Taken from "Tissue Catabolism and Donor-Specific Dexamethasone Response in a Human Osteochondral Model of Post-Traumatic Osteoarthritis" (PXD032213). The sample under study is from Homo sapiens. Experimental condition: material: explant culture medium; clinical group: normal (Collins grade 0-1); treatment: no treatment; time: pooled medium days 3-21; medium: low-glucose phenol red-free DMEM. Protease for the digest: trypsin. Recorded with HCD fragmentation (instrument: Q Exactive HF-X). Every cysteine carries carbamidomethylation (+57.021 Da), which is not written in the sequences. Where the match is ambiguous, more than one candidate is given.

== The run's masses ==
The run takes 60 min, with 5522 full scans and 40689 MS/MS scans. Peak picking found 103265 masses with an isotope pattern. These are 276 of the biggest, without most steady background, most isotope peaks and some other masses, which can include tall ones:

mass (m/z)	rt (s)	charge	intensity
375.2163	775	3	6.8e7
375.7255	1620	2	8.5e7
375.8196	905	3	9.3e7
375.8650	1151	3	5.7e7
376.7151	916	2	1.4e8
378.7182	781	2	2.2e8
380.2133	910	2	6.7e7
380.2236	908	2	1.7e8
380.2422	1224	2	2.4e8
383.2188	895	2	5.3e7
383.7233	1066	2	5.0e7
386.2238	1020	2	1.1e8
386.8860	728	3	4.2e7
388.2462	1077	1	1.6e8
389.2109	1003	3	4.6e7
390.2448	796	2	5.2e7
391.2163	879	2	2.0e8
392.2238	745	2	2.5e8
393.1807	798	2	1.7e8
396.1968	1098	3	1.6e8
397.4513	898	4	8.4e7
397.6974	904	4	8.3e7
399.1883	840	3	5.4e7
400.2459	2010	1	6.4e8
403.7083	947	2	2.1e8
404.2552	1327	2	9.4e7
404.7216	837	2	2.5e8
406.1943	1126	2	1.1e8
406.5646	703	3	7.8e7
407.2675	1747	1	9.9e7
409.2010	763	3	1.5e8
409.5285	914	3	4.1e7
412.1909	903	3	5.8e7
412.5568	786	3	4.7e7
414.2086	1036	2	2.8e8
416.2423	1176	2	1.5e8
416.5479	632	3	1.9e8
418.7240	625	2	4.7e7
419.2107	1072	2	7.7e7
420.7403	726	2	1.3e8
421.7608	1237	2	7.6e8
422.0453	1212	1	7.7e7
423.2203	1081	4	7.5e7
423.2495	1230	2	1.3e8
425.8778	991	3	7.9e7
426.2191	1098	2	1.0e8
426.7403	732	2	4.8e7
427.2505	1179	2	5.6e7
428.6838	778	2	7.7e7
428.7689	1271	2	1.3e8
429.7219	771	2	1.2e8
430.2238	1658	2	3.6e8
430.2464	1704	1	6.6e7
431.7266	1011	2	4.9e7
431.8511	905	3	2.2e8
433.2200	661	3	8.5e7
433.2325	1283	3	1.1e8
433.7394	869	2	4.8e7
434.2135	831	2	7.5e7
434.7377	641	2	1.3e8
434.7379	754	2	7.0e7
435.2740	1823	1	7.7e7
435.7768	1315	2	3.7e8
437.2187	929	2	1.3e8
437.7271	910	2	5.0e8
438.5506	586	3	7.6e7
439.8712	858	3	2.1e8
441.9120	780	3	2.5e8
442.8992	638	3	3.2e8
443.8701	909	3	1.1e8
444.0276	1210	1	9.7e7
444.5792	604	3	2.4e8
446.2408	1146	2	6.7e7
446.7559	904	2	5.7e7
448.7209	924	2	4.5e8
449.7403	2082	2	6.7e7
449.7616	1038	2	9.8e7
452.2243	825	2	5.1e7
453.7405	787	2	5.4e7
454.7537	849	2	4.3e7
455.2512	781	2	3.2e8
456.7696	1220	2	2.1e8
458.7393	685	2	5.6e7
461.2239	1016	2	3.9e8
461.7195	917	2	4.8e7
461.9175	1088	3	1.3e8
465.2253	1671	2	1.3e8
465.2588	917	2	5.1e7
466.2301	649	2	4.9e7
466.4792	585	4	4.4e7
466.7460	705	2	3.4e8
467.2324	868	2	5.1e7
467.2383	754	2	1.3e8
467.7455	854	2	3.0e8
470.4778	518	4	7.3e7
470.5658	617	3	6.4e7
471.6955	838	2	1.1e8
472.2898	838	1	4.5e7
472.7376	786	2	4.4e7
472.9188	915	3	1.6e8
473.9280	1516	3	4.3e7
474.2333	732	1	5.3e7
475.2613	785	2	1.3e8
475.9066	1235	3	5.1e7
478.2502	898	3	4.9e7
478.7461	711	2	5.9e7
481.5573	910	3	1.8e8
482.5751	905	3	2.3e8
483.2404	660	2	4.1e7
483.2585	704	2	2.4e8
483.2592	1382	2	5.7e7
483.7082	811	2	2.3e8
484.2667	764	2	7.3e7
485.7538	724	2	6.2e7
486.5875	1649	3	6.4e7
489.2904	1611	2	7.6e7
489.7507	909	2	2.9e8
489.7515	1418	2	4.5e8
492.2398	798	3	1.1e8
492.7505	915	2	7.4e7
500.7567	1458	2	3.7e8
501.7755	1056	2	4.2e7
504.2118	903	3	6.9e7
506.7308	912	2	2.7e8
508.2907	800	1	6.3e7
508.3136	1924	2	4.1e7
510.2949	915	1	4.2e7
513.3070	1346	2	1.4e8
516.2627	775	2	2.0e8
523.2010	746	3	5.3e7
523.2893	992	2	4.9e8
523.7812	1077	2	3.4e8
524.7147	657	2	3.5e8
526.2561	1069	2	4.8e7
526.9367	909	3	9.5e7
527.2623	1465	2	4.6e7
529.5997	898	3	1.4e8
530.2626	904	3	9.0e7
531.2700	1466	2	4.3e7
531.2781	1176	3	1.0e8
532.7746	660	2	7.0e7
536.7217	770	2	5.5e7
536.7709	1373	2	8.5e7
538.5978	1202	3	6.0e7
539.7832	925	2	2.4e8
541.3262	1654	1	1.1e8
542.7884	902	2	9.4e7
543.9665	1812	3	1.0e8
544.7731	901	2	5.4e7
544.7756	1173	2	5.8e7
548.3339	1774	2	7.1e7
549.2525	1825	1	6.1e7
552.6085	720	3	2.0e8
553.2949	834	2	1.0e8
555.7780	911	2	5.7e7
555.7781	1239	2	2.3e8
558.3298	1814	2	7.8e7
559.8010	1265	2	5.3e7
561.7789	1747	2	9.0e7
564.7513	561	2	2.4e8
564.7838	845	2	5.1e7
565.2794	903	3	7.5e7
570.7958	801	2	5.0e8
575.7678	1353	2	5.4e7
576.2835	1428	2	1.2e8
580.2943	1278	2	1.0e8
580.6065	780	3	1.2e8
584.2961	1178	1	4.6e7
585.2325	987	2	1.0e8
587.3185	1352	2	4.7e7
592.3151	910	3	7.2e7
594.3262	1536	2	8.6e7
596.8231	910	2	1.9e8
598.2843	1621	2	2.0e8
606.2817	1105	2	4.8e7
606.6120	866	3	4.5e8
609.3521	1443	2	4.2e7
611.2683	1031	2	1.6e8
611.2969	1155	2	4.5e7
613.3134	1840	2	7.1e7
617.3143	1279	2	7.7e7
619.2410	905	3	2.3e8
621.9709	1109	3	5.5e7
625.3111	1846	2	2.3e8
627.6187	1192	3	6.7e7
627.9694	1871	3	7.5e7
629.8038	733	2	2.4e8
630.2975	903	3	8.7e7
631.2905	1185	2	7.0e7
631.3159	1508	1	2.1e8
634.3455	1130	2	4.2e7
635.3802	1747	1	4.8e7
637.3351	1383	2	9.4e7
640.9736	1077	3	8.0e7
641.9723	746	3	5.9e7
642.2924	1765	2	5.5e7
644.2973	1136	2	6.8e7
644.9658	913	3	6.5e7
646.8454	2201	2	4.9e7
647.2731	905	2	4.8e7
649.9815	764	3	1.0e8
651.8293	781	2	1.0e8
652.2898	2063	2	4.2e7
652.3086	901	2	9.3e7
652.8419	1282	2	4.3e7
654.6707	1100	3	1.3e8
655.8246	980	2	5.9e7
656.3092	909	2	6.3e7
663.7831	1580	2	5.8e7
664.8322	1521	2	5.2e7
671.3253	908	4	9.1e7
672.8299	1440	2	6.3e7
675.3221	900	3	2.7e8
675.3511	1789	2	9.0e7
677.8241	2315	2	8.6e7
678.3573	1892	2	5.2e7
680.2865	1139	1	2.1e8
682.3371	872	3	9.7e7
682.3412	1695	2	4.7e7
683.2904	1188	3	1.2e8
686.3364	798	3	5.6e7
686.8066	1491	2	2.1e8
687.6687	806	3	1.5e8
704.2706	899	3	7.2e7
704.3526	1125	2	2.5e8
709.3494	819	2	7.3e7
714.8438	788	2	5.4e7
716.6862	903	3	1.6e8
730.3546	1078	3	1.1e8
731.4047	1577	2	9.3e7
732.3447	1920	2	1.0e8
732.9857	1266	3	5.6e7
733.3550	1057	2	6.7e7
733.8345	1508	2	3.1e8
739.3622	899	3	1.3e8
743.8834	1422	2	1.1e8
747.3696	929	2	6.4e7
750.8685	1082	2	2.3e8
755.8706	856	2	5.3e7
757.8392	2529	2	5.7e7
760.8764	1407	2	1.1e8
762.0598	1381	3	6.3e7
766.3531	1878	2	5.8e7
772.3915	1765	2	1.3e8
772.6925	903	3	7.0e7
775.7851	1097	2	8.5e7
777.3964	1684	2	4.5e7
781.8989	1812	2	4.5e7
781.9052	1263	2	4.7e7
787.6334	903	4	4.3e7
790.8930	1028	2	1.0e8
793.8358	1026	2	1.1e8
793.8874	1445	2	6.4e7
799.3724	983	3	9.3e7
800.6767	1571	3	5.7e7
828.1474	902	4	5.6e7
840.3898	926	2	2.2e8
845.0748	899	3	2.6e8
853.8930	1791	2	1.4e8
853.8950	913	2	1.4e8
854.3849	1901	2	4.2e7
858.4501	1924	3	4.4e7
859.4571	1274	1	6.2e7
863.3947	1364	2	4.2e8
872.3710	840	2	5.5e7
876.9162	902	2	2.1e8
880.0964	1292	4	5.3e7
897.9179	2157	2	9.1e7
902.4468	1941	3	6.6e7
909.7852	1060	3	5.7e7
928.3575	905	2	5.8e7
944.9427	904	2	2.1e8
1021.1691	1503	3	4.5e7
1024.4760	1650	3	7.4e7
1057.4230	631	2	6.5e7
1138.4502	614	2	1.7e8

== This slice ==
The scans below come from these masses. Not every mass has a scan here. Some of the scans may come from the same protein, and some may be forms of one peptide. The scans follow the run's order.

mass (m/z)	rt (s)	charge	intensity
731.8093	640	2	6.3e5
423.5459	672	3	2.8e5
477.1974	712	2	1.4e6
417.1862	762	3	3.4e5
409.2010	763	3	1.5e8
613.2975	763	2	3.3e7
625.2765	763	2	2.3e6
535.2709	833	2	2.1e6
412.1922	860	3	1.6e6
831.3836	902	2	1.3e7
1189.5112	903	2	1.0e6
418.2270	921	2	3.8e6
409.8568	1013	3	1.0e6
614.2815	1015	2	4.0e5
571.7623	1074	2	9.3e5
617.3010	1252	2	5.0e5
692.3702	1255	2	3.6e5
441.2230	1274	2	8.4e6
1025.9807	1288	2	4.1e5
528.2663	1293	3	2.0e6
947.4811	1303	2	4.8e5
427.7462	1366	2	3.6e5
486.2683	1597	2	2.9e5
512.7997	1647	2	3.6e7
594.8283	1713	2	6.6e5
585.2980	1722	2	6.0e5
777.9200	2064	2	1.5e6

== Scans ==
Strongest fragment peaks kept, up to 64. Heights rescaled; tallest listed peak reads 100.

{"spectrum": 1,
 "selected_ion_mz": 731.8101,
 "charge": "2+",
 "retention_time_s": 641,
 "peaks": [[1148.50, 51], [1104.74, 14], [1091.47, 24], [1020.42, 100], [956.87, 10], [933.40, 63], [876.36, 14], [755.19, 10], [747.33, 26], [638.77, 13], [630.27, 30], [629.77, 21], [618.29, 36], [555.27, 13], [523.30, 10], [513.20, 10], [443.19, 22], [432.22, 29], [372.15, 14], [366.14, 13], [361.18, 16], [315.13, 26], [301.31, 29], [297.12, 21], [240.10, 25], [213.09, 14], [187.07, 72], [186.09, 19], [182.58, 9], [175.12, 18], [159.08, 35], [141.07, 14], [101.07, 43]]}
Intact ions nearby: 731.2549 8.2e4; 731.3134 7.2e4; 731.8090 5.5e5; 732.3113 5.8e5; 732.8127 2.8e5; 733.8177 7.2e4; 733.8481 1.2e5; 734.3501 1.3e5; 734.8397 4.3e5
Best hit: GEQGASGEEGEAGER (confidence 0.99)
Protein: Collagen alpha-1(IX) chain (COL9A1, P20849)
Annotation:
immonium Q: 101.07
a2: 159.08
y1: 175.12
internal QG: 186.09
b2: 187.07
b3-H2O: 297.12
b3: 315.13
y3: 361.18
b4: 372.15
y4: 432.22
b5: 443.19
b6-NH3: 513.20
y6: 618.29
y13-H2O(2+): 629.77
y13-NH3(2+): 630.27
y13(2+): 638.77
y7: 747.33
y8: 876.36
y9: 933.40
y10: 1020.42
y11: 1091.47
y12: 1148.50

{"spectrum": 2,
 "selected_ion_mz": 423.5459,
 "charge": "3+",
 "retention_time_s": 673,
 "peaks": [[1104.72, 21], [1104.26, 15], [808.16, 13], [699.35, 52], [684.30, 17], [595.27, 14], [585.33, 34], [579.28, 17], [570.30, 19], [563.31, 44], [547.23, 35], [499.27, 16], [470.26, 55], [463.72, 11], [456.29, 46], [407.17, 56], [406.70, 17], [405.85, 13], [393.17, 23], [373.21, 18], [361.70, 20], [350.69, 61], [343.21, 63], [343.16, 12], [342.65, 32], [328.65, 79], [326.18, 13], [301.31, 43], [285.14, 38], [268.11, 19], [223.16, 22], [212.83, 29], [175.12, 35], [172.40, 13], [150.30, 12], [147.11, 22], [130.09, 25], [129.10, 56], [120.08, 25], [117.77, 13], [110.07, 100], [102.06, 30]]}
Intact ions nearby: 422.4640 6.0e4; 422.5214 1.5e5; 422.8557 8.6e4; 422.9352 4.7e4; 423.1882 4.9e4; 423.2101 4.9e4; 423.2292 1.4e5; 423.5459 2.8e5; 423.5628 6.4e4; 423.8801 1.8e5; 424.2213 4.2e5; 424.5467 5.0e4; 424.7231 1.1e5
Best hit: RETCHELPAR (confidence 0.99)
Protein: Collagen alpha-1(IX) chain (COL9A1, P20849)
Annotation:
immonium E: 102.06
immonium H: 110.07
y1: 175.12
b5(2+): 342.65
y3: 343.21
y6(2+): 361.70
b6(2+): 407.17
y4: 456.29
b7(2+): 463.72
b4: 547.23
y5: 585.33
b5: 684.30

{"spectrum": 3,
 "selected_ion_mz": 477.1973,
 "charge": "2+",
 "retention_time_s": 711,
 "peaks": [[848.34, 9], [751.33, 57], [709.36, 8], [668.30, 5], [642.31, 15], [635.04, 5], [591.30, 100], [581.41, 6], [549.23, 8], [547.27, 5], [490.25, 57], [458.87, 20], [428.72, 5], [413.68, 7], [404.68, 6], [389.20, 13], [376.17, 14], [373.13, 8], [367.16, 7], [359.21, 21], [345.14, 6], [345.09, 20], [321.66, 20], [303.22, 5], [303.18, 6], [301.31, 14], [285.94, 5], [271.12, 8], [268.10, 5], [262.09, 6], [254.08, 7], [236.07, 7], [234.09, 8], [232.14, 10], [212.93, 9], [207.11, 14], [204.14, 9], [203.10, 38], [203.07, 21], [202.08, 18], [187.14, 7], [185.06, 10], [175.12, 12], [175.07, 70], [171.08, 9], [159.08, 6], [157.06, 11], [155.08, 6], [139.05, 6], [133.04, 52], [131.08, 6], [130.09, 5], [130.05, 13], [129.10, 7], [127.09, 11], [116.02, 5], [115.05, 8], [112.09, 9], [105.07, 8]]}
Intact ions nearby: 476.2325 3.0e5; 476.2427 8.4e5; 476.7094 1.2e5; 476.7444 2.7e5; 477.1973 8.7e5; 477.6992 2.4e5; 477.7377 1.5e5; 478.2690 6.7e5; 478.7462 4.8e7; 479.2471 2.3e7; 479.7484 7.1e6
Best hit: DSCTMRPS (confidence 0.99)
Protein: Fibroblast growth factor-binding protein 2 (FGFBP2, Q9BYJ0)
Annotation:
immonium R-NH3: 112.09
immonium C(cam): 133.04
a2: 175.07
b2-H2O: 185.06
b2: 203.07
y2: 203.10
internal CT-CO: 234.09
internal CT: 262.09
b3-H2O: 345.09
y3: 359.21
y6-H2O(2+): 367.16
y6(2+): 376.17
internal TMR: 389.20
y4: 490.25
internal CTMR: 549.23
y5: 591.30
y6: 751.33
b7: 848.34

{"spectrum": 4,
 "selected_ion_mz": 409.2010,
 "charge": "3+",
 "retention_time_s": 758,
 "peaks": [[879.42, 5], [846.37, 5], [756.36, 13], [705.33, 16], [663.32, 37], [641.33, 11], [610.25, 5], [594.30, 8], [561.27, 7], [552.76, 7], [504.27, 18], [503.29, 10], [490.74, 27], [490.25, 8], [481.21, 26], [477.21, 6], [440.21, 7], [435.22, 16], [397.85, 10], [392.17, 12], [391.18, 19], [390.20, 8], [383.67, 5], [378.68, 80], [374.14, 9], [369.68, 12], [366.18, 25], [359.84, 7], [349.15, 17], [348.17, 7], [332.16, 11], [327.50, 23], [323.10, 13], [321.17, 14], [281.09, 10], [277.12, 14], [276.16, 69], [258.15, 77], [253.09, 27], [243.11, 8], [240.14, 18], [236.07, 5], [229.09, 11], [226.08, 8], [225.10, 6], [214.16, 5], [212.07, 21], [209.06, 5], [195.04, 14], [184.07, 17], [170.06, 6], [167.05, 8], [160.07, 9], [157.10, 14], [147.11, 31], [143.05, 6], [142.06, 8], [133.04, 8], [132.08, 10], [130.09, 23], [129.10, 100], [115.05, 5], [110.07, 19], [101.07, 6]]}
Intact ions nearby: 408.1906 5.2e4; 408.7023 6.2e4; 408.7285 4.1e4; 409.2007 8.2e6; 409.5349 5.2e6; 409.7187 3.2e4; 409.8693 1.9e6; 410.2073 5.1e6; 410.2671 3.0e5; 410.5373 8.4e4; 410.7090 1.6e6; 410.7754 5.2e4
Best hit: NNQIDHIDEK (confidence 0.99)
Protein: Lumican (LUM, P51884)
Annotation:
immonium Q: 101.07
immonium H: 110.07
y1-H2O: 129.10
y1-NH3: 130.09
y1: 147.11
b2-NH3: 212.07
internal DH-CO: 225.10
b2: 229.09
internal NQ: 243.11
internal DH: 253.09
y2-H2O: 258.15
y2: 276.16
y5(2+): 321.17
internal IDH: 366.18
y6-H2O(2+): 369.68
y6(2+): 378.68
y3: 391.18
y7(2+): 435.22
internal DHID: 481.21
y8-H2O(2+): 490.25
y8-NH3(2+): 490.74
y4: 504.27
y5: 641.33
y6: 756.36

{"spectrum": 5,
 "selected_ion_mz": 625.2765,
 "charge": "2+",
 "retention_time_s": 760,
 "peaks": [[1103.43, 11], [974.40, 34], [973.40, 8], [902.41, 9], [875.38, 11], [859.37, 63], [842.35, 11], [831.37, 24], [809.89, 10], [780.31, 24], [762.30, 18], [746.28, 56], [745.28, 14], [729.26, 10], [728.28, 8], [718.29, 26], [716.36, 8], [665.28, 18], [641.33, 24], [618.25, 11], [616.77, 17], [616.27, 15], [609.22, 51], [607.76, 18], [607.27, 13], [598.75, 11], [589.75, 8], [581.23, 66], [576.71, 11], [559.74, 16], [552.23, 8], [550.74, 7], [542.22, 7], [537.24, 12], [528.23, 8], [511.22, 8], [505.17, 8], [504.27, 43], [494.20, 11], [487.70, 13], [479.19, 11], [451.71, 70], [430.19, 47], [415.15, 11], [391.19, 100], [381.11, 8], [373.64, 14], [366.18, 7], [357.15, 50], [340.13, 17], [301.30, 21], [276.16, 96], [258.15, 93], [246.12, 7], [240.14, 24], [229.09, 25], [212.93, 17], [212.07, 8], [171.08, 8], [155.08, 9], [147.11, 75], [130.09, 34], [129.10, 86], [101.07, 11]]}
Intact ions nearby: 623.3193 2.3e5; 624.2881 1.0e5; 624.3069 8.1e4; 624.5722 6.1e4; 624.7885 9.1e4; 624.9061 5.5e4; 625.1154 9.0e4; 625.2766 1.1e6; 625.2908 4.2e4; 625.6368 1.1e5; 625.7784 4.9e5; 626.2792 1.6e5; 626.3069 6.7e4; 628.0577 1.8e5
Relative to scan 4, this peptide measures about 23.96 Da heavier. Recurring here: that scan's b2, y1, y2, y3, y4 and y5. Shifted by that mass: that scan's y6 to 780.31.
Best hit: NNQIDHIDEK and an aluminium ion in place of three protons (+23.958 Da), position not fixed by the fragments (confidence 0.90)
Protein: Lumican (LUM, P51884)
Annotation:
immonium Q: 101.07
y1-H2O: 129.10
y1-NH3: 130.09
y1: 147.11
b2-NH3: 212.07
b2: 229.09
y2-H2O: 258.15
y2: 276.16
b3-NH3: 340.13
b3: 357.15
internal HID: 366.18
b6(2+): 373.64
y3: 391.19
b7(2+): 430.19
b8-NH3(2+): 479.19
b8(2+): 487.70
y4: 504.27
internal D[Cation:Al]HID: 505.17
y9-NH3(2+): 559.74
a5: 581.23
b5: 609.22
parent-H2O(2+): 616.27
parent-H2O(2+)+i: 616.77
y5: 641.33
a6: 718.29
b6-H2O: 728.28
b6-NH3: 729.26
b6: 746.28
y6-H2O: 762.30
y6: 780.31
a7: 831.37
b7: 859.37
y7-H2O: 875.38
b8: 974.40
b9: 1103.43

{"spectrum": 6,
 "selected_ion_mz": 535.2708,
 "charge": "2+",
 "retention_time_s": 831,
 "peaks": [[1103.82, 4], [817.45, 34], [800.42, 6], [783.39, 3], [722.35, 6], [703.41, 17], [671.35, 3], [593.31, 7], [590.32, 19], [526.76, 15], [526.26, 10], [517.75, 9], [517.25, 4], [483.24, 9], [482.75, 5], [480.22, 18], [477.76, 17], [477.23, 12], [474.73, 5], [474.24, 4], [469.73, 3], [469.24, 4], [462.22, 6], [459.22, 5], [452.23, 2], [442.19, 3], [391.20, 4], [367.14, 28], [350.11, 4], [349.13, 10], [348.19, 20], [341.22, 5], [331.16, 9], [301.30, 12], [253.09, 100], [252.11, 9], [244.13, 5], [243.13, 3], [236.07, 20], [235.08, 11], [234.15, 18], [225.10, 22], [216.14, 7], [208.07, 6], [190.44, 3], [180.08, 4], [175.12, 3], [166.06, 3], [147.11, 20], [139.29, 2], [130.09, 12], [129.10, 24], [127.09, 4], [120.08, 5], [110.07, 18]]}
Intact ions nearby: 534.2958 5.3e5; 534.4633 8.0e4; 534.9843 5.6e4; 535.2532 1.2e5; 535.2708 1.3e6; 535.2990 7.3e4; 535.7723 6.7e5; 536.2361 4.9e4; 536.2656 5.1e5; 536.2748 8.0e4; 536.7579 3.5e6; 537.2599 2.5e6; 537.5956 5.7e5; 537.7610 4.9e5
Best hit: DHNLLENSK (confidence 0.99)
Protein: Lumican (LUM, P51884)
Annotation:
immonium H: 110.07
y1-H2O: 129.10
y1-NH3: 130.09
y1: 147.11
y2-H2O: 216.14
a2: 225.10
y2: 234.15
b2-H2O: 235.08
internal LE: 243.13
internal HN: 252.11
b2: 253.09
y3-NH3: 331.16
internal NLL: 341.22
y3: 348.19
b3-H2O: 349.13
b3-NH3: 350.11
b3: 367.14
a4: 452.23
y4-H2O: 459.22
b8(2+): 462.22
y8-NH3(2+): 469.24
y4: 477.23
y8(2+): 477.76
b4: 480.22
parent-H2O(2+): 526.26
parent-NH3(2+): 526.76
y5: 590.32
b5: 593.31
y6: 703.41
b6: 722.35
y7-NH3: 800.42
y7: 817.45

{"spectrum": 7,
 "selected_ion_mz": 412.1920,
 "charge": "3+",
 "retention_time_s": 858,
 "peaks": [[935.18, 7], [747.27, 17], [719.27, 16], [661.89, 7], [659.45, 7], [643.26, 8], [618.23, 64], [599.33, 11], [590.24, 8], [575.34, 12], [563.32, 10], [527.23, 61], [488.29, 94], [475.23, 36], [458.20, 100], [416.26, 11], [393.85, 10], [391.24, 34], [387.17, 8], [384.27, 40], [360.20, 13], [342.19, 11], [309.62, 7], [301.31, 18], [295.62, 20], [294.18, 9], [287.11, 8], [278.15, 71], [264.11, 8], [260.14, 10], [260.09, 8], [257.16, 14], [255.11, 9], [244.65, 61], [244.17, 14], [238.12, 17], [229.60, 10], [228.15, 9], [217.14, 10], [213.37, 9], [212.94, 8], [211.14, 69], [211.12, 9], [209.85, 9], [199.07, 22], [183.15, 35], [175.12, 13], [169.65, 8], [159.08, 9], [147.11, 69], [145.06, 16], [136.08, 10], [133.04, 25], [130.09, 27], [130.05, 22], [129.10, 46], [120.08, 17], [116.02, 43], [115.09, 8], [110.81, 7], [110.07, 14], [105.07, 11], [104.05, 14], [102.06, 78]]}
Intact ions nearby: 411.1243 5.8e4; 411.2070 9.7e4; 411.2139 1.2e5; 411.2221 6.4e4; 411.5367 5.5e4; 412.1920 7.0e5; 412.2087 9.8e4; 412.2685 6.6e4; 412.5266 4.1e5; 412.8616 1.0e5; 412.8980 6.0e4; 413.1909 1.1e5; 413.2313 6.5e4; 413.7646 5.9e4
Best hit: ARDDCEPLMK (confidence 0.99)
Protein: Secreted frizzled-related protein 4 (SFRP4, Q6FHJ7)
Annotation:
immonium E: 102.06
immonium M: 104.05
y1-H2O: 129.10
y1-NH3: 130.09
immonium C(cam): 133.04
y1: 147.11
internal PL-CO: 183.15
b2-NH3: 211.12
internal PL: 211.14
b2: 228.15
b4(2+): 229.60
y4(2+): 244.65
y2-H2O: 260.14
y2: 278.15
b5(2+): 309.62
internal PLM: 342.19
internal RDD: 387.17
y3: 391.24
b4: 458.20
y4: 488.29
a5: 590.24
y5-H2O: 599.33
b5: 618.23
b6: 747.27

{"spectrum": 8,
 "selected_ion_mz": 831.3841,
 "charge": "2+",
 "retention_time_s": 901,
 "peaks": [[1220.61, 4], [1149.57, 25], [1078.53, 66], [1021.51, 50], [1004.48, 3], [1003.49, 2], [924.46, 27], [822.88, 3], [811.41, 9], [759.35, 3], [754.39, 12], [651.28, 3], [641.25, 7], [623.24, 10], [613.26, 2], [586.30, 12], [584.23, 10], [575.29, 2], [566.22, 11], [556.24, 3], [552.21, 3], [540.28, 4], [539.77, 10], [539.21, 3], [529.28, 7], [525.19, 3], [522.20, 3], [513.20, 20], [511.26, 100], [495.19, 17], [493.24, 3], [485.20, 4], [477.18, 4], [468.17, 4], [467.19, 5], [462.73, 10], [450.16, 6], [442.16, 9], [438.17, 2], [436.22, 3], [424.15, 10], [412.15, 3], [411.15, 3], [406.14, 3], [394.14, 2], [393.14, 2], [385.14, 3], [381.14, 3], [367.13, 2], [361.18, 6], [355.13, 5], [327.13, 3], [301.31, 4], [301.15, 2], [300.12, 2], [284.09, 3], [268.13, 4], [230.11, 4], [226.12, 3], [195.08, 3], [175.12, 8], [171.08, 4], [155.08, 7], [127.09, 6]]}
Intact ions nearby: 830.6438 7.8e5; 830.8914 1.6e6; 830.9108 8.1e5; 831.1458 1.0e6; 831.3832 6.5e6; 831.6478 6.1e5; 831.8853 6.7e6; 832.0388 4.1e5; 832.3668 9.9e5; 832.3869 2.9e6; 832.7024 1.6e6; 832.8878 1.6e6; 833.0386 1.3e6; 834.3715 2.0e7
Best hit: GNEGP[Oxidation]P[Oxidation]GPPGPAGSPGER (confidence 0.40); or something unlisted (confidence 0.60)
Protein: Collagen alpha-1(V) chain (COL5A1, P20908), if the peptide is right
Annotation:
internal GP-CO: 127.09
internal GP: 155.08
internal GP[Oxidation]: 171.08
y1: 175.12
internal GPA: 226.12
internal P[Oxidation]GP: 268.13
b3-NH3: 284.09
y3: 361.18
y10(2+): 462.73
y11(2+): 511.26
y12(2+): 539.77
a6: 556.24
b6-H2O: 566.22
b6: 584.23
a7: 613.26
b7-H2O: 623.24
b7: 641.25
y10: 924.46
y11-NH3: 1004.48
y11: 1021.51
y12: 1078.53

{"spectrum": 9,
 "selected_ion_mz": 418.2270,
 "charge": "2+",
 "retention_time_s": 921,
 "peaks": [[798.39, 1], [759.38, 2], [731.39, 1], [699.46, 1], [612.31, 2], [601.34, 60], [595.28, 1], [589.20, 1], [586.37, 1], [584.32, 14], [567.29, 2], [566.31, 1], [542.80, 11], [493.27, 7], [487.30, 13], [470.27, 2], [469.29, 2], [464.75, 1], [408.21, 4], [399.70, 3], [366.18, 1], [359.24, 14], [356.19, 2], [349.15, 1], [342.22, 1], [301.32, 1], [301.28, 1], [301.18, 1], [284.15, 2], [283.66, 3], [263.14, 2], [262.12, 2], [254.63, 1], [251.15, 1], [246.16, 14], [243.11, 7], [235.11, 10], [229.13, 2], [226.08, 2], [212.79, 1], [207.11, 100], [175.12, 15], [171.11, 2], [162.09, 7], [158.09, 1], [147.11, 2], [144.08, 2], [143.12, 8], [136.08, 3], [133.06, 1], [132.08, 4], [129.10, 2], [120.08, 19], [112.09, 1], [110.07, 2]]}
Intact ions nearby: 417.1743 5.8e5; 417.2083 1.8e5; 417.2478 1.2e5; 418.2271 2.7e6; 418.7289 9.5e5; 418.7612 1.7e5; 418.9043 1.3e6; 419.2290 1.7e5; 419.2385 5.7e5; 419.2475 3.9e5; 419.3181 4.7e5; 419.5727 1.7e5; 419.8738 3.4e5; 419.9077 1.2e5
Best hit: SFNQIAR (confidence 0.99)
Protein: Lumican (LUM, P51884)
Annotation:
immonium R-NH3: 112.09
immonium F: 120.08
y1-NH3: 158.09
y1: 175.12
a2: 207.11
y2-NH3: 229.13
b2: 235.11
internal NQ: 243.11
y2: 246.16
internal FN: 262.12
y5(2+): 301.18
y3-NH3: 342.22
b3: 349.15
internal NQI: 356.19
y3: 359.24
y4-H2O: 469.29
y4-NH3: 470.27
y4: 487.30
y5-NH3: 584.32
y5: 601.34
y6-NH3: 731.39

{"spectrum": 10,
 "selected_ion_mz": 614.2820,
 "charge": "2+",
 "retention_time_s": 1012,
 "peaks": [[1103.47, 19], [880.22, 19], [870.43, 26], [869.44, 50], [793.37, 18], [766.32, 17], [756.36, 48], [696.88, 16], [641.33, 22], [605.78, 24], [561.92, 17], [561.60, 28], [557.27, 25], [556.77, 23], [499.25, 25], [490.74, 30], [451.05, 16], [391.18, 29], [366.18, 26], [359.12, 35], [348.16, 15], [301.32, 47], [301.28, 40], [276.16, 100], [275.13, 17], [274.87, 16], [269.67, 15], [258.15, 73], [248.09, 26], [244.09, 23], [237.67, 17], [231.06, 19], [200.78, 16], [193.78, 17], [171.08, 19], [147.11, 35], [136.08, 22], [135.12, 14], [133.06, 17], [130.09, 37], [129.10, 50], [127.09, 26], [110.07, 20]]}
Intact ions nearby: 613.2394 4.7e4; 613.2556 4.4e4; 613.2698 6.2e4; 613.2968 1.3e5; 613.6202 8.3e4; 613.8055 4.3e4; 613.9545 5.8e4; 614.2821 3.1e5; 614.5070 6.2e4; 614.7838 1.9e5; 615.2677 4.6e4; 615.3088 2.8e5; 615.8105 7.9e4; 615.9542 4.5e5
Against scan 4, this peptide measures about 1.97 Da heavier. Shared peaks include scan 4's y1, y2, y3, y5 and y6. Shifted by that mass: scan 4's b2 to 231.06.
Best hit: N[Deamidated]N[Deamidated]QIDHIDEK (confidence 0.99)
Protein: Lumican (LUM, P51884)
Annotation:
immonium H: 110.07
y1-H2O: 129.10
y1-NH3: 130.09
y1: 147.11
b2: 231.06
internal N[Deamidated]Q: 244.09
y2-H2O: 258.15
y2: 276.16
b3: 359.12
internal IDH: 366.18
y3: 391.18
y8-NH3(2+): 490.74
y8(2+): 499.25
y9(2+): 556.77
y9(2+)+i: 557.27
y5: 641.33
y6: 756.36
y7: 869.44

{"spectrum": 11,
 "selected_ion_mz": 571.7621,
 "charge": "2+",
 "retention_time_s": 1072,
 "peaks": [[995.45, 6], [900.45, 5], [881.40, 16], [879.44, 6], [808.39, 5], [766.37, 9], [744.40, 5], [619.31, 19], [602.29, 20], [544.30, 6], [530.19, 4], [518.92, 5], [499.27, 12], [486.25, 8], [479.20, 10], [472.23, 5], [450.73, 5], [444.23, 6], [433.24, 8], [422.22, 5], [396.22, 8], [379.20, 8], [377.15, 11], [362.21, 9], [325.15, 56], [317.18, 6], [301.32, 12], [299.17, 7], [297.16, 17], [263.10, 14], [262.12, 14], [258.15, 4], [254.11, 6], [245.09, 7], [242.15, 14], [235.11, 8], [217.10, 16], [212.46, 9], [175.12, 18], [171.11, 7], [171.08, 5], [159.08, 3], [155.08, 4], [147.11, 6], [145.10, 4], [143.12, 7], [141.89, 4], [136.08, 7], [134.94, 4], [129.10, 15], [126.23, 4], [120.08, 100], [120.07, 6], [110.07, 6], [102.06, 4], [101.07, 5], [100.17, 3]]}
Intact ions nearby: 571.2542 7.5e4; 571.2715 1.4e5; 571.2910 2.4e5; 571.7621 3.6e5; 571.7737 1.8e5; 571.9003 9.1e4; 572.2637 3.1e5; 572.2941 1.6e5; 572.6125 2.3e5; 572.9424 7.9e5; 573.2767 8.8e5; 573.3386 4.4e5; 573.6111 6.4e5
Best hit: FNDFGEASQK (confidence 0.99)
Protein: Collagen alpha-1(V) chain (COL5A1, P20908)
Annotation:
immonium Q: 101.07
immonium E: 102.06
immonium F: 120.08
y1-H2O: 129.10
y1: 147.11
b2-NH3: 245.09
y2-NH3: 258.15
b2: 262.12
y3: 362.21
b3: 377.15
y4: 433.24
y6: 619.31
y7: 766.37
y8: 881.40
y9: 995.45

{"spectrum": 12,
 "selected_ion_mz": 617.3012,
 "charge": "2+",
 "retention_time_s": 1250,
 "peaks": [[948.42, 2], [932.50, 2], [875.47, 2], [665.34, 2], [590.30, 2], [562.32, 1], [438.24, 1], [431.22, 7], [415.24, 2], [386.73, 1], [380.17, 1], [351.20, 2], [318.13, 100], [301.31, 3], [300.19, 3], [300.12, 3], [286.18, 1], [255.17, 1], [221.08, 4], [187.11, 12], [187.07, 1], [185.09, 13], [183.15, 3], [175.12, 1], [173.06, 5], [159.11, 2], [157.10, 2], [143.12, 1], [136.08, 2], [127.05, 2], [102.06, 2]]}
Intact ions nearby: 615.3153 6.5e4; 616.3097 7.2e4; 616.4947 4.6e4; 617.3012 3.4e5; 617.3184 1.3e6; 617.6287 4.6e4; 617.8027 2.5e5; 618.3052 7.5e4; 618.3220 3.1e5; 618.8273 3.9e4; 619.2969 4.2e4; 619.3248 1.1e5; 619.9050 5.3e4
Best hit: GDEGPIGHQGPIG (confidence 0.90)
Protein: Collagen alpha-2(IV) chain (COL4A2, P08572)
Annotation:
immonium E: 102.06
b2: 173.06
y3: 286.18
y9(2+): 438.24
y7: 665.34
y9: 875.47
y10: 932.50
b10: 948.42

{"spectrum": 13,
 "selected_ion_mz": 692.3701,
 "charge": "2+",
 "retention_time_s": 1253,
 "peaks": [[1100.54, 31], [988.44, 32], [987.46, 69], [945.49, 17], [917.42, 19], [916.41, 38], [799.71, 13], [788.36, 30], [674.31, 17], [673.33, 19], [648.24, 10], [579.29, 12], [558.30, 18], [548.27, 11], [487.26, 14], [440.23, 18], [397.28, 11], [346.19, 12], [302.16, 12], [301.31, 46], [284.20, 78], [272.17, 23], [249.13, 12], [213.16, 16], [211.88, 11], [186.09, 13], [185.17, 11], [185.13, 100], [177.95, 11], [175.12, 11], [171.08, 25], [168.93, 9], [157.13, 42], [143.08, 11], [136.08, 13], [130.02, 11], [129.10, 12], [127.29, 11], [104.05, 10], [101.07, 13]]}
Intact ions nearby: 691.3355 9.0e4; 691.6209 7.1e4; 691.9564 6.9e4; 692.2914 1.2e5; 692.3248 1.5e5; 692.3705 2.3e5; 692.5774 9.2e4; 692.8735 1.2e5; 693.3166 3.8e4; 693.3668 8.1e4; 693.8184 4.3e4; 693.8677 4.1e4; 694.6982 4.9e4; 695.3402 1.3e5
Best hit: AIVLAQDDASQPR (confidence 0.99)
Protein: Cadherin-15 (CDH15, P55291)
Annotation:
immonium Q: 101.07
a2: 157.13
y1: 175.12
b2: 185.13
internal IV-CO: 185.17
internal IV: 213.16
y2: 272.17
b3: 284.20
b4: 397.28
y4: 487.26
y5: 558.30
y6: 673.33
y7: 788.36
y9: 987.46
y10: 1100.54

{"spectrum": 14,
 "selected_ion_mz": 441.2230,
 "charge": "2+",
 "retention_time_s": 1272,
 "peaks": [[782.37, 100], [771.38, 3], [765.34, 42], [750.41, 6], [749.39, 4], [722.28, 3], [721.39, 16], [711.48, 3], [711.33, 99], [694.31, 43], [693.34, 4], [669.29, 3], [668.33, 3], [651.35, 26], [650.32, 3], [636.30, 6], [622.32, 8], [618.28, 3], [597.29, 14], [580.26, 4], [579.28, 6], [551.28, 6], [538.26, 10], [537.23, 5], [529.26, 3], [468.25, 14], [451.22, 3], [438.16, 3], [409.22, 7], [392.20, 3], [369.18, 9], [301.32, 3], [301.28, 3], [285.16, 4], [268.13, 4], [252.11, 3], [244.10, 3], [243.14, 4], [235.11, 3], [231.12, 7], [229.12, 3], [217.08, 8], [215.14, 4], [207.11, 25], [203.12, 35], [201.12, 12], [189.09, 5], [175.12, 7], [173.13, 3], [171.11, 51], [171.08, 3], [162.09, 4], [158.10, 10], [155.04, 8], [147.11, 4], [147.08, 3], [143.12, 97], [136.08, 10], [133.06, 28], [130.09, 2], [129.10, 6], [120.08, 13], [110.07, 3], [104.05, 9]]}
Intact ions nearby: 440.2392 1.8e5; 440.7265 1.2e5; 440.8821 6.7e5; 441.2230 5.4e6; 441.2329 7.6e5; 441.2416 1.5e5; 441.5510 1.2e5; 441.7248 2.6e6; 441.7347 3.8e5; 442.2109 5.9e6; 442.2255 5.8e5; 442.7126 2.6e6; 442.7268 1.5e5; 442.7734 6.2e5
Best hit: not identified

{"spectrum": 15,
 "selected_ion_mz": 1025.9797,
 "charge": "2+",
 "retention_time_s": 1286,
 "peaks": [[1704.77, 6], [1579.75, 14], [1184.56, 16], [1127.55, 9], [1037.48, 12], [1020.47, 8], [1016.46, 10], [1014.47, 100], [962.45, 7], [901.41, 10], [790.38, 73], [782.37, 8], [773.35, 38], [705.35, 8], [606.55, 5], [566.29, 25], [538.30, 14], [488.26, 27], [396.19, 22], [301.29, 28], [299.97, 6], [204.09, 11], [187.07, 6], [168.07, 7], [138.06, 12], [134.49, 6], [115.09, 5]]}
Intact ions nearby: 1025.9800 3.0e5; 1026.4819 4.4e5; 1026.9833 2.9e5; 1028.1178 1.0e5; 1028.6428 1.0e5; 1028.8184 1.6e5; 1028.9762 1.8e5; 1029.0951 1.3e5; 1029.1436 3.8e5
Best hit: GLDGEP[Oxidation]GPQGLP[Oxidation]GAP[Oxidation]GDQGQR (confidence 0.40); or something unlisted (confidence 0.60)
Protein: Collagen alpha-1(IX) chain (COL9A1, P20849), if the peptide is right
Annotation:
internal GE: 187.07
internal P[Oxidation]GPQ: 396.19
y4: 488.26
internal P[Oxidation]GPQGL: 566.29
y14(2+): 705.35
y7: 773.35
y16(2+): 790.38
y9: 901.41
y10: 1014.47
b11-NH3: 1020.47
b11: 1037.48
y11: 1127.55
y12: 1184.56
y16: 1579.75

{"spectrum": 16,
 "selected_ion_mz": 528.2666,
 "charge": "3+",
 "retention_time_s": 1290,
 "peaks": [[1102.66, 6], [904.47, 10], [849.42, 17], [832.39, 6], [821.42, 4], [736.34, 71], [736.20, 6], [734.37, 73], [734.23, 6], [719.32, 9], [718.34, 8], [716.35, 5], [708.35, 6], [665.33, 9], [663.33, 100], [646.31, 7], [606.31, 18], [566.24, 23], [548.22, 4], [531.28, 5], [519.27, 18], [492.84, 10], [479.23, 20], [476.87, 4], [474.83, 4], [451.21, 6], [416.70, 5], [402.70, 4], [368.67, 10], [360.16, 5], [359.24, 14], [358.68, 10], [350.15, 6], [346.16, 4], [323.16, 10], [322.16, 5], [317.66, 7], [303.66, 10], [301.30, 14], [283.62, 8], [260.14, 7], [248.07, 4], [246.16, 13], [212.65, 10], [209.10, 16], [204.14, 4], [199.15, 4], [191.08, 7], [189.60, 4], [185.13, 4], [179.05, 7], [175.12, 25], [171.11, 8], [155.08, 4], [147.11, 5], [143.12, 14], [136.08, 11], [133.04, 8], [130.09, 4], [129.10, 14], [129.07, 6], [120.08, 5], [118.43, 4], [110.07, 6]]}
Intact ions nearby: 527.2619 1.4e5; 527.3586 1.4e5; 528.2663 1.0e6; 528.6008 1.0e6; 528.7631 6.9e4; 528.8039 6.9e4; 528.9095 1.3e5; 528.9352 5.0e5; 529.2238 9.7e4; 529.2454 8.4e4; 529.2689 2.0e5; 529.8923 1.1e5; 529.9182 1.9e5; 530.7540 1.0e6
Best hit: AHNQDLGLAGSCLAR (confidence 0.99)
Protein: Collagen alpha-2(IV) chain (COL4A2, P08572)
Annotation:
immonium H: 110.07
internal AG: 129.07
immonium C(cam): 133.04
internal LG-CO: 143.12
internal LG: 171.11
y1: 175.12
internal LA: 185.13
b2: 209.10
y2: 246.16
internal SC: 248.07
y4(2+): 260.14
b5(2+): 283.62
y5(2+): 303.66
y6-H2O(2+): 323.16
y7-H2O(2+): 358.68
y3: 359.24
b7-NH3(2+): 360.16
b7(2+): 368.67
b8-NH3(2+): 416.70
b4: 451.21
y4: 519.27
b5-H2O: 548.22
b5: 566.24
y5: 606.31
y6-NH3: 646.31
y6: 663.33
a7: 708.35
y7-H2O: 716.35
b7-H2O: 718.34
b7-NH3: 719.32
y7: 734.37
b7: 736.34
b8-NH3: 832.39
b8: 849.42
y9: 904.47

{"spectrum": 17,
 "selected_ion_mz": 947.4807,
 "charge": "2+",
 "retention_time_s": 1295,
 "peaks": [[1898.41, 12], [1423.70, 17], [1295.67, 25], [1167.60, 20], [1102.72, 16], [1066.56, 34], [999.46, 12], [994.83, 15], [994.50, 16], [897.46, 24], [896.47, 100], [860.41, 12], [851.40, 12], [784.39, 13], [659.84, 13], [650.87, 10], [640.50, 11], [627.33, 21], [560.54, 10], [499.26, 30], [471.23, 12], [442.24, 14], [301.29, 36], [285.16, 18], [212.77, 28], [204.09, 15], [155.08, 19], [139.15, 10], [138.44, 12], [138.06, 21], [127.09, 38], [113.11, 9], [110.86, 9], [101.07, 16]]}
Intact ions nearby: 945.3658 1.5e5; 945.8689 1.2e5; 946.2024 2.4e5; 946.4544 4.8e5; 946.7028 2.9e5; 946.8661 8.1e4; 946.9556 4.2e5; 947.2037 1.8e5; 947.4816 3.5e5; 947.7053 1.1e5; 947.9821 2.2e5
Best hit: GVQGEQGATGLP[Oxidation]GVQGPP[Oxidation]GR (confidence 0.35); or something unlisted (confidence 0.65)
Protein: Collagen alpha-1(IX) chain (COL9A1, P20849), if the peptide is right
Annotation:
immonium Q: 101.07
internal GP-CO: 127.09
internal GP: 155.08
b3: 285.16
y4: 442.24
b5: 471.23
y5: 499.26
y6: 627.33
y18-H2O(2+): 860.41
y9: 896.47
y11: 1066.56
y12: 1167.60
y14: 1295.67

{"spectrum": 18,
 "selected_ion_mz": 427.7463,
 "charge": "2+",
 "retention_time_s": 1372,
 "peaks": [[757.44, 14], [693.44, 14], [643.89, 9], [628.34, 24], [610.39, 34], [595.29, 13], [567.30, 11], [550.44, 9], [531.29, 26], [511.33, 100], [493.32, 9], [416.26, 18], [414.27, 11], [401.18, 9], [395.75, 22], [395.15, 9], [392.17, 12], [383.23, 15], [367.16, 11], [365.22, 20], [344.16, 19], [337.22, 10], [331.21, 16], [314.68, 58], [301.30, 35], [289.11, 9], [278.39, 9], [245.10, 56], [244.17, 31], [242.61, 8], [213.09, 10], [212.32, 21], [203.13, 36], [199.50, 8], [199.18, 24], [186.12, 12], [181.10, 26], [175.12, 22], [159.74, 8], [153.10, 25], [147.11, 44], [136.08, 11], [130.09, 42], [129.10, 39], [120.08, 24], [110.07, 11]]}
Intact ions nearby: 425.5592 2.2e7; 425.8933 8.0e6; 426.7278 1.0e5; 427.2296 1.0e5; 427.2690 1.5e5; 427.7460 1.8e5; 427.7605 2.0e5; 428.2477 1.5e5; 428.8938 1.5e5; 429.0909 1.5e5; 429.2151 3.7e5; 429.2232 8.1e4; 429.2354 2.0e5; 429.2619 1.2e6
Best hit: PM[Oxidation]VPPGIK (confidence 0.95); or P[Oxidation]MVPPGIK (confidence 0.05)
These differ only in where the modification sits.
Protein: Lumican (LUM, P51884)
Annotation (top candidate):
y1-H2O: 129.10
y1-NH3: 130.09
y1: 147.11
b2-CH4SO: 181.10
b2: 245.10
b3: 344.16
internal PPGI: 365.22
parent-CH4SO(2+): 395.75
y4: 414.27
y5: 511.33
b6-CH4SO: 531.29
a6: 567.30
b6: 595.29
y6: 610.39
y7-CH4SO: 693.44
y7: 757.44

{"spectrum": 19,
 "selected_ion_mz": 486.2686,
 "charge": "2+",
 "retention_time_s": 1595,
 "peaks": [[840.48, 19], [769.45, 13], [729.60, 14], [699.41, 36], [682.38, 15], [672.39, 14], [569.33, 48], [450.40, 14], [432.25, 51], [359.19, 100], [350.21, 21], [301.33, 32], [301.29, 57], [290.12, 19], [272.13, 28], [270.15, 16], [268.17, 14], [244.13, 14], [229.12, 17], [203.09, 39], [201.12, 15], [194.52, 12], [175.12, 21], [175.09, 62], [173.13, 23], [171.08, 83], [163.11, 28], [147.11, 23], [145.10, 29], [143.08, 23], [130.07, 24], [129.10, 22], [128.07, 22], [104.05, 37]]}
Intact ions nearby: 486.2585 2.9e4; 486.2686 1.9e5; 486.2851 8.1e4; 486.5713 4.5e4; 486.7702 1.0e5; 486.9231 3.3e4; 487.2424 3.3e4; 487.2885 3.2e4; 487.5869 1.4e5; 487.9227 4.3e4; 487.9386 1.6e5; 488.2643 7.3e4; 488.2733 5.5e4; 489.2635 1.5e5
Best hit: MASIPLPDK (confidence 0.99)
Protein: Purine nucleoside phosphorylase (PNP, P00491)
Annotation:
immonium M: 104.05
y1-H2O: 129.10
y1: 147.11
a2: 175.09
b2: 203.09
y2-H2O: 244.13
b3: 290.12
y3: 359.19
y5: 569.33
y7: 769.45
y8: 840.48

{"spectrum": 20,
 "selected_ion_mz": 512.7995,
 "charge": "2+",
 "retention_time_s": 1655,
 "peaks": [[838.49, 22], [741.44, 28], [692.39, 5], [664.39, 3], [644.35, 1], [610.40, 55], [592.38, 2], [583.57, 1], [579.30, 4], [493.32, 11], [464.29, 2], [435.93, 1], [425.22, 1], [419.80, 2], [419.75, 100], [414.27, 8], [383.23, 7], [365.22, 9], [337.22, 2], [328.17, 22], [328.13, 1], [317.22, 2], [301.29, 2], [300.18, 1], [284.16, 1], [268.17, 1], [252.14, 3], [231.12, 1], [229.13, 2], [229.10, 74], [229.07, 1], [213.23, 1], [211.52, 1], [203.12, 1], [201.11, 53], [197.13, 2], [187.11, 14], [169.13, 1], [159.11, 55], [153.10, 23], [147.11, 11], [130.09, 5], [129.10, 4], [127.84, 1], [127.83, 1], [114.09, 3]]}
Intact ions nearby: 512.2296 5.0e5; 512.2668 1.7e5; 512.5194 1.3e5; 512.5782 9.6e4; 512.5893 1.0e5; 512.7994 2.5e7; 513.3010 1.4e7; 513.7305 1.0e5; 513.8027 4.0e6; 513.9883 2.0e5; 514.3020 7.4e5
Relative to scan 18, this peptide measures about 170.11 Da heavier. Shared peaks include scan 18's y1, y4 and y6.
Best hit: SVPMVPPGIK (confidence 0.99)
Protein: Lumican (LUM, P51884)
Annotation:
y1-H2O: 129.10
y1-NH3: 130.09
y1: 147.11
a2: 159.11
internal VP-CO: 169.13
b2: 187.11
internal VP: 197.13
internal PM-CO: 201.11
internal MV-CO: 203.12
internal PM: 229.10
internal MV: 231.12
internal PPG: 252.14
internal PGI: 268.17
b3: 284.16
y3: 317.22
internal VPM: 328.17
internal PPGI: 365.22
y4: 414.27
y8(2+): 419.75
internal PMVP: 425.22
internal PMVPPG: 579.30
y6: 610.40
y7: 741.44
y8: 838.49

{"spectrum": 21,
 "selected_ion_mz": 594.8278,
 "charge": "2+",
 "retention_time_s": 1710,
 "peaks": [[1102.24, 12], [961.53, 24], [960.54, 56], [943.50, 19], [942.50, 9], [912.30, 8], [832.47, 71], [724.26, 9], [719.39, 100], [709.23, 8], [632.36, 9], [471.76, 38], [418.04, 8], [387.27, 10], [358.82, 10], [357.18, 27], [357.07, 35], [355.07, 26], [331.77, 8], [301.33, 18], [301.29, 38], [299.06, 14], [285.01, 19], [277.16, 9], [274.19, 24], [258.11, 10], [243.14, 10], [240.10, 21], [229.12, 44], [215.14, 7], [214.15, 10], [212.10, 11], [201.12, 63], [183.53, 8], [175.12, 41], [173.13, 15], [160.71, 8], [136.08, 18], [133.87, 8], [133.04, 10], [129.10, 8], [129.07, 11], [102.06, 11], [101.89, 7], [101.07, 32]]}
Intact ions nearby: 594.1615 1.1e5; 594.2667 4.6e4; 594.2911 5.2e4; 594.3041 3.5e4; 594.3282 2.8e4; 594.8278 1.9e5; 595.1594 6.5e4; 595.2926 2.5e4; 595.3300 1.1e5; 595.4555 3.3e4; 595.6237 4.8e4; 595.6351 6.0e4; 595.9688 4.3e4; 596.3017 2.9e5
Best hit: VEQLSNMIVR (confidence 0.99)
Protein: Transforming growth factor beta-1 proprotein (TGFB1, P01137)
Annotation:
immonium Q: 101.07
immonium E: 102.06
y1: 175.12
a2: 201.12
b2: 229.12
internal EQ-H2O: 240.10
internal EQ: 258.11
y2: 274.19
b3: 357.18
y3: 387.27
y8-H2O(2+): 471.76
y5: 632.36
y6: 719.39
y7: 832.47
y8-NH3: 943.50
y8: 960.54

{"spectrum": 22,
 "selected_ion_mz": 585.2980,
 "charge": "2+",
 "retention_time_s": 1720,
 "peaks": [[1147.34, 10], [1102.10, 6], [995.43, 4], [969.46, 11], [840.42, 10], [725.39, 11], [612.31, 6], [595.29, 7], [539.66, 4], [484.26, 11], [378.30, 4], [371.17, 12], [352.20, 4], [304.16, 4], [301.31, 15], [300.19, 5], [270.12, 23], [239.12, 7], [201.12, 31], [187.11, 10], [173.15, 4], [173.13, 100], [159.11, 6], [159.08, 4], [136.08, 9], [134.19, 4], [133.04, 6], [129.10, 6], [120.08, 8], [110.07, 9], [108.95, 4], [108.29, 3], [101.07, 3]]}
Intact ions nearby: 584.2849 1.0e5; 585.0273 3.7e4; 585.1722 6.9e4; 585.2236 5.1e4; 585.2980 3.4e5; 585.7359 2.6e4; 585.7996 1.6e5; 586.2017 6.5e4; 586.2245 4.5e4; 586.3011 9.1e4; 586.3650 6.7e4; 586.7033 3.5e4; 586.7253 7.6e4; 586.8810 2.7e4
Best hit: SLEDLQLTHN (confidence 0.99)
Protein: Lumican (LUM, P51884)
Annotation:
immonium Q: 101.07
immonium H: 110.07
a2: 173.13
b2: 201.12
internal TH: 239.12
y2: 270.12
internal LTH: 352.20
y3: 371.17
y4: 484.26
y5-NH3: 595.29
y5: 612.31
y6: 725.39
y7: 840.42
y8: 969.46

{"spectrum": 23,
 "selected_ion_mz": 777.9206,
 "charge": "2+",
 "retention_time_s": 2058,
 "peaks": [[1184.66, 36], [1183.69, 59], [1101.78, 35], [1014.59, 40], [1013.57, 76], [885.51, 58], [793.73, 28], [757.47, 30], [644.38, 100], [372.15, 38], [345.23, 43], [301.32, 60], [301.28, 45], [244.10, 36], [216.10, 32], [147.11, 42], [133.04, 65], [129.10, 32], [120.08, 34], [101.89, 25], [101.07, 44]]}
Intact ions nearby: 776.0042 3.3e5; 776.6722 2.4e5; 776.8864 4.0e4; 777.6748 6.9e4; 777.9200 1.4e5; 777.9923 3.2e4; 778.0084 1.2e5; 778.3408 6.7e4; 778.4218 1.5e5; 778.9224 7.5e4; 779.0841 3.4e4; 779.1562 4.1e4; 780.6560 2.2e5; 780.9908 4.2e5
Best hit: NEQGIQQIGLELGR (confidence 0.99)
Protein: Collagen alpha-1(V) chain (COL5A1, P20908)
Annotation:
immonium Q: 101.07
a2: 216.10
b2: 244.10
y3: 345.23
b3: 372.15
y6: 644.38
y7: 757.47
y8: 885.51
y9: 1013.57
y11: 1183.69

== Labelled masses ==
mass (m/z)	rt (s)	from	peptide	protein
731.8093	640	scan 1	GEQGASGEEGEAGER	COL9A1
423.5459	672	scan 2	RETCHELPAR	COL9A1
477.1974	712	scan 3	DSCTMRPS	FGFBP2
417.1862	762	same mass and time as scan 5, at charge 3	NNQIDHIDEK + an aluminium ion in place of three protons (+23.958 Da) (site open)	LUM
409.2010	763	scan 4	NNQIDHIDEK	LUM
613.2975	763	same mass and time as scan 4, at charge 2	NNQIDHIDEK	LUM
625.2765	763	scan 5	NNQIDHIDEK + an aluminium ion in place of three protons (+23.958 Da) (site open)	LUM
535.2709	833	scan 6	DHNLLENSK	LUM
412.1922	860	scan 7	ARDDCEPLMK	SFRP4
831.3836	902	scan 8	GNEGP[Oxidation]P[Oxidation]GPPGPAGSPGER (only a guess)	COL5A1, if the peptide is right
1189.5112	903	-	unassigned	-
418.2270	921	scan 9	SFNQIAR	LUM
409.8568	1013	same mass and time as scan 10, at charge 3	N[Deamidated]N[Deamidated]QIDHIDEK	LUM
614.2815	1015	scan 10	N[Deamidated]N[Deamidated]QIDHIDEK	LUM
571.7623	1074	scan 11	FNDFGEASQK	COL5A1
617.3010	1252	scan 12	GDEGPIGHQGPIG	COL4A2
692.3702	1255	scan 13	AIVLAQDDASQPR	CDH15
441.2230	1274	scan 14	unassigned	-
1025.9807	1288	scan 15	GLDGEP[Oxidation]GPQGLP[Oxidation]GAP[Oxidation]GDQGQR (only a guess)	COL9A1, if the peptide is right
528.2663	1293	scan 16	AHNQDLGLAGSCLAR	COL4A2
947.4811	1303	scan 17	GVQGEQGATGLP[Oxidation]GVQGPP[Oxidation]GR (only a guess)	COL9A1, if the peptide is right
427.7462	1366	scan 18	PM[Oxidation]VPPGIK (site uncertain)	LUM
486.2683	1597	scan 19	MASIPLPDK	PNP
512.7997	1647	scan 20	SVPMVPPGIK	LUM
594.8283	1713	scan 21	VEQLSNMIVR	TGFB1
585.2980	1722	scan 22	SLEDLQLTHN	LUM
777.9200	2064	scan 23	NEQGIQQIGLELGR	COL5A1

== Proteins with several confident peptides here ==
- Scans 1 and 2: 2 peptides of Collagen alpha-1(IX) chain (COL9A1, P20849). These scans cover residues 249-258 and 676-690 of its 921 residues. Scans 15 and 17 may belong here too.
- Scans 4, 5, 6, 9, 10, 18, 20 and 22: 6 peptides of Lumican (LUM, P51884). These scans cover residues 60-69, 75-84, 98-106, 138-147 and 192-198 of its 338 residues.
- Scans 11 and 23: 2 peptides of Collagen alpha-1(V) chain (COL5A1, P20908). These scans cover residues 121-134 and 1817-1826 of its 1838 residues. Scan 8 may belong here too.
- Scans 12 and 16: 2 peptides of Collagen alpha-2(IV) chain (COL4A2, P08572). These scans cover residues 1453-1465 and 1526-1540 of its 1712 residues.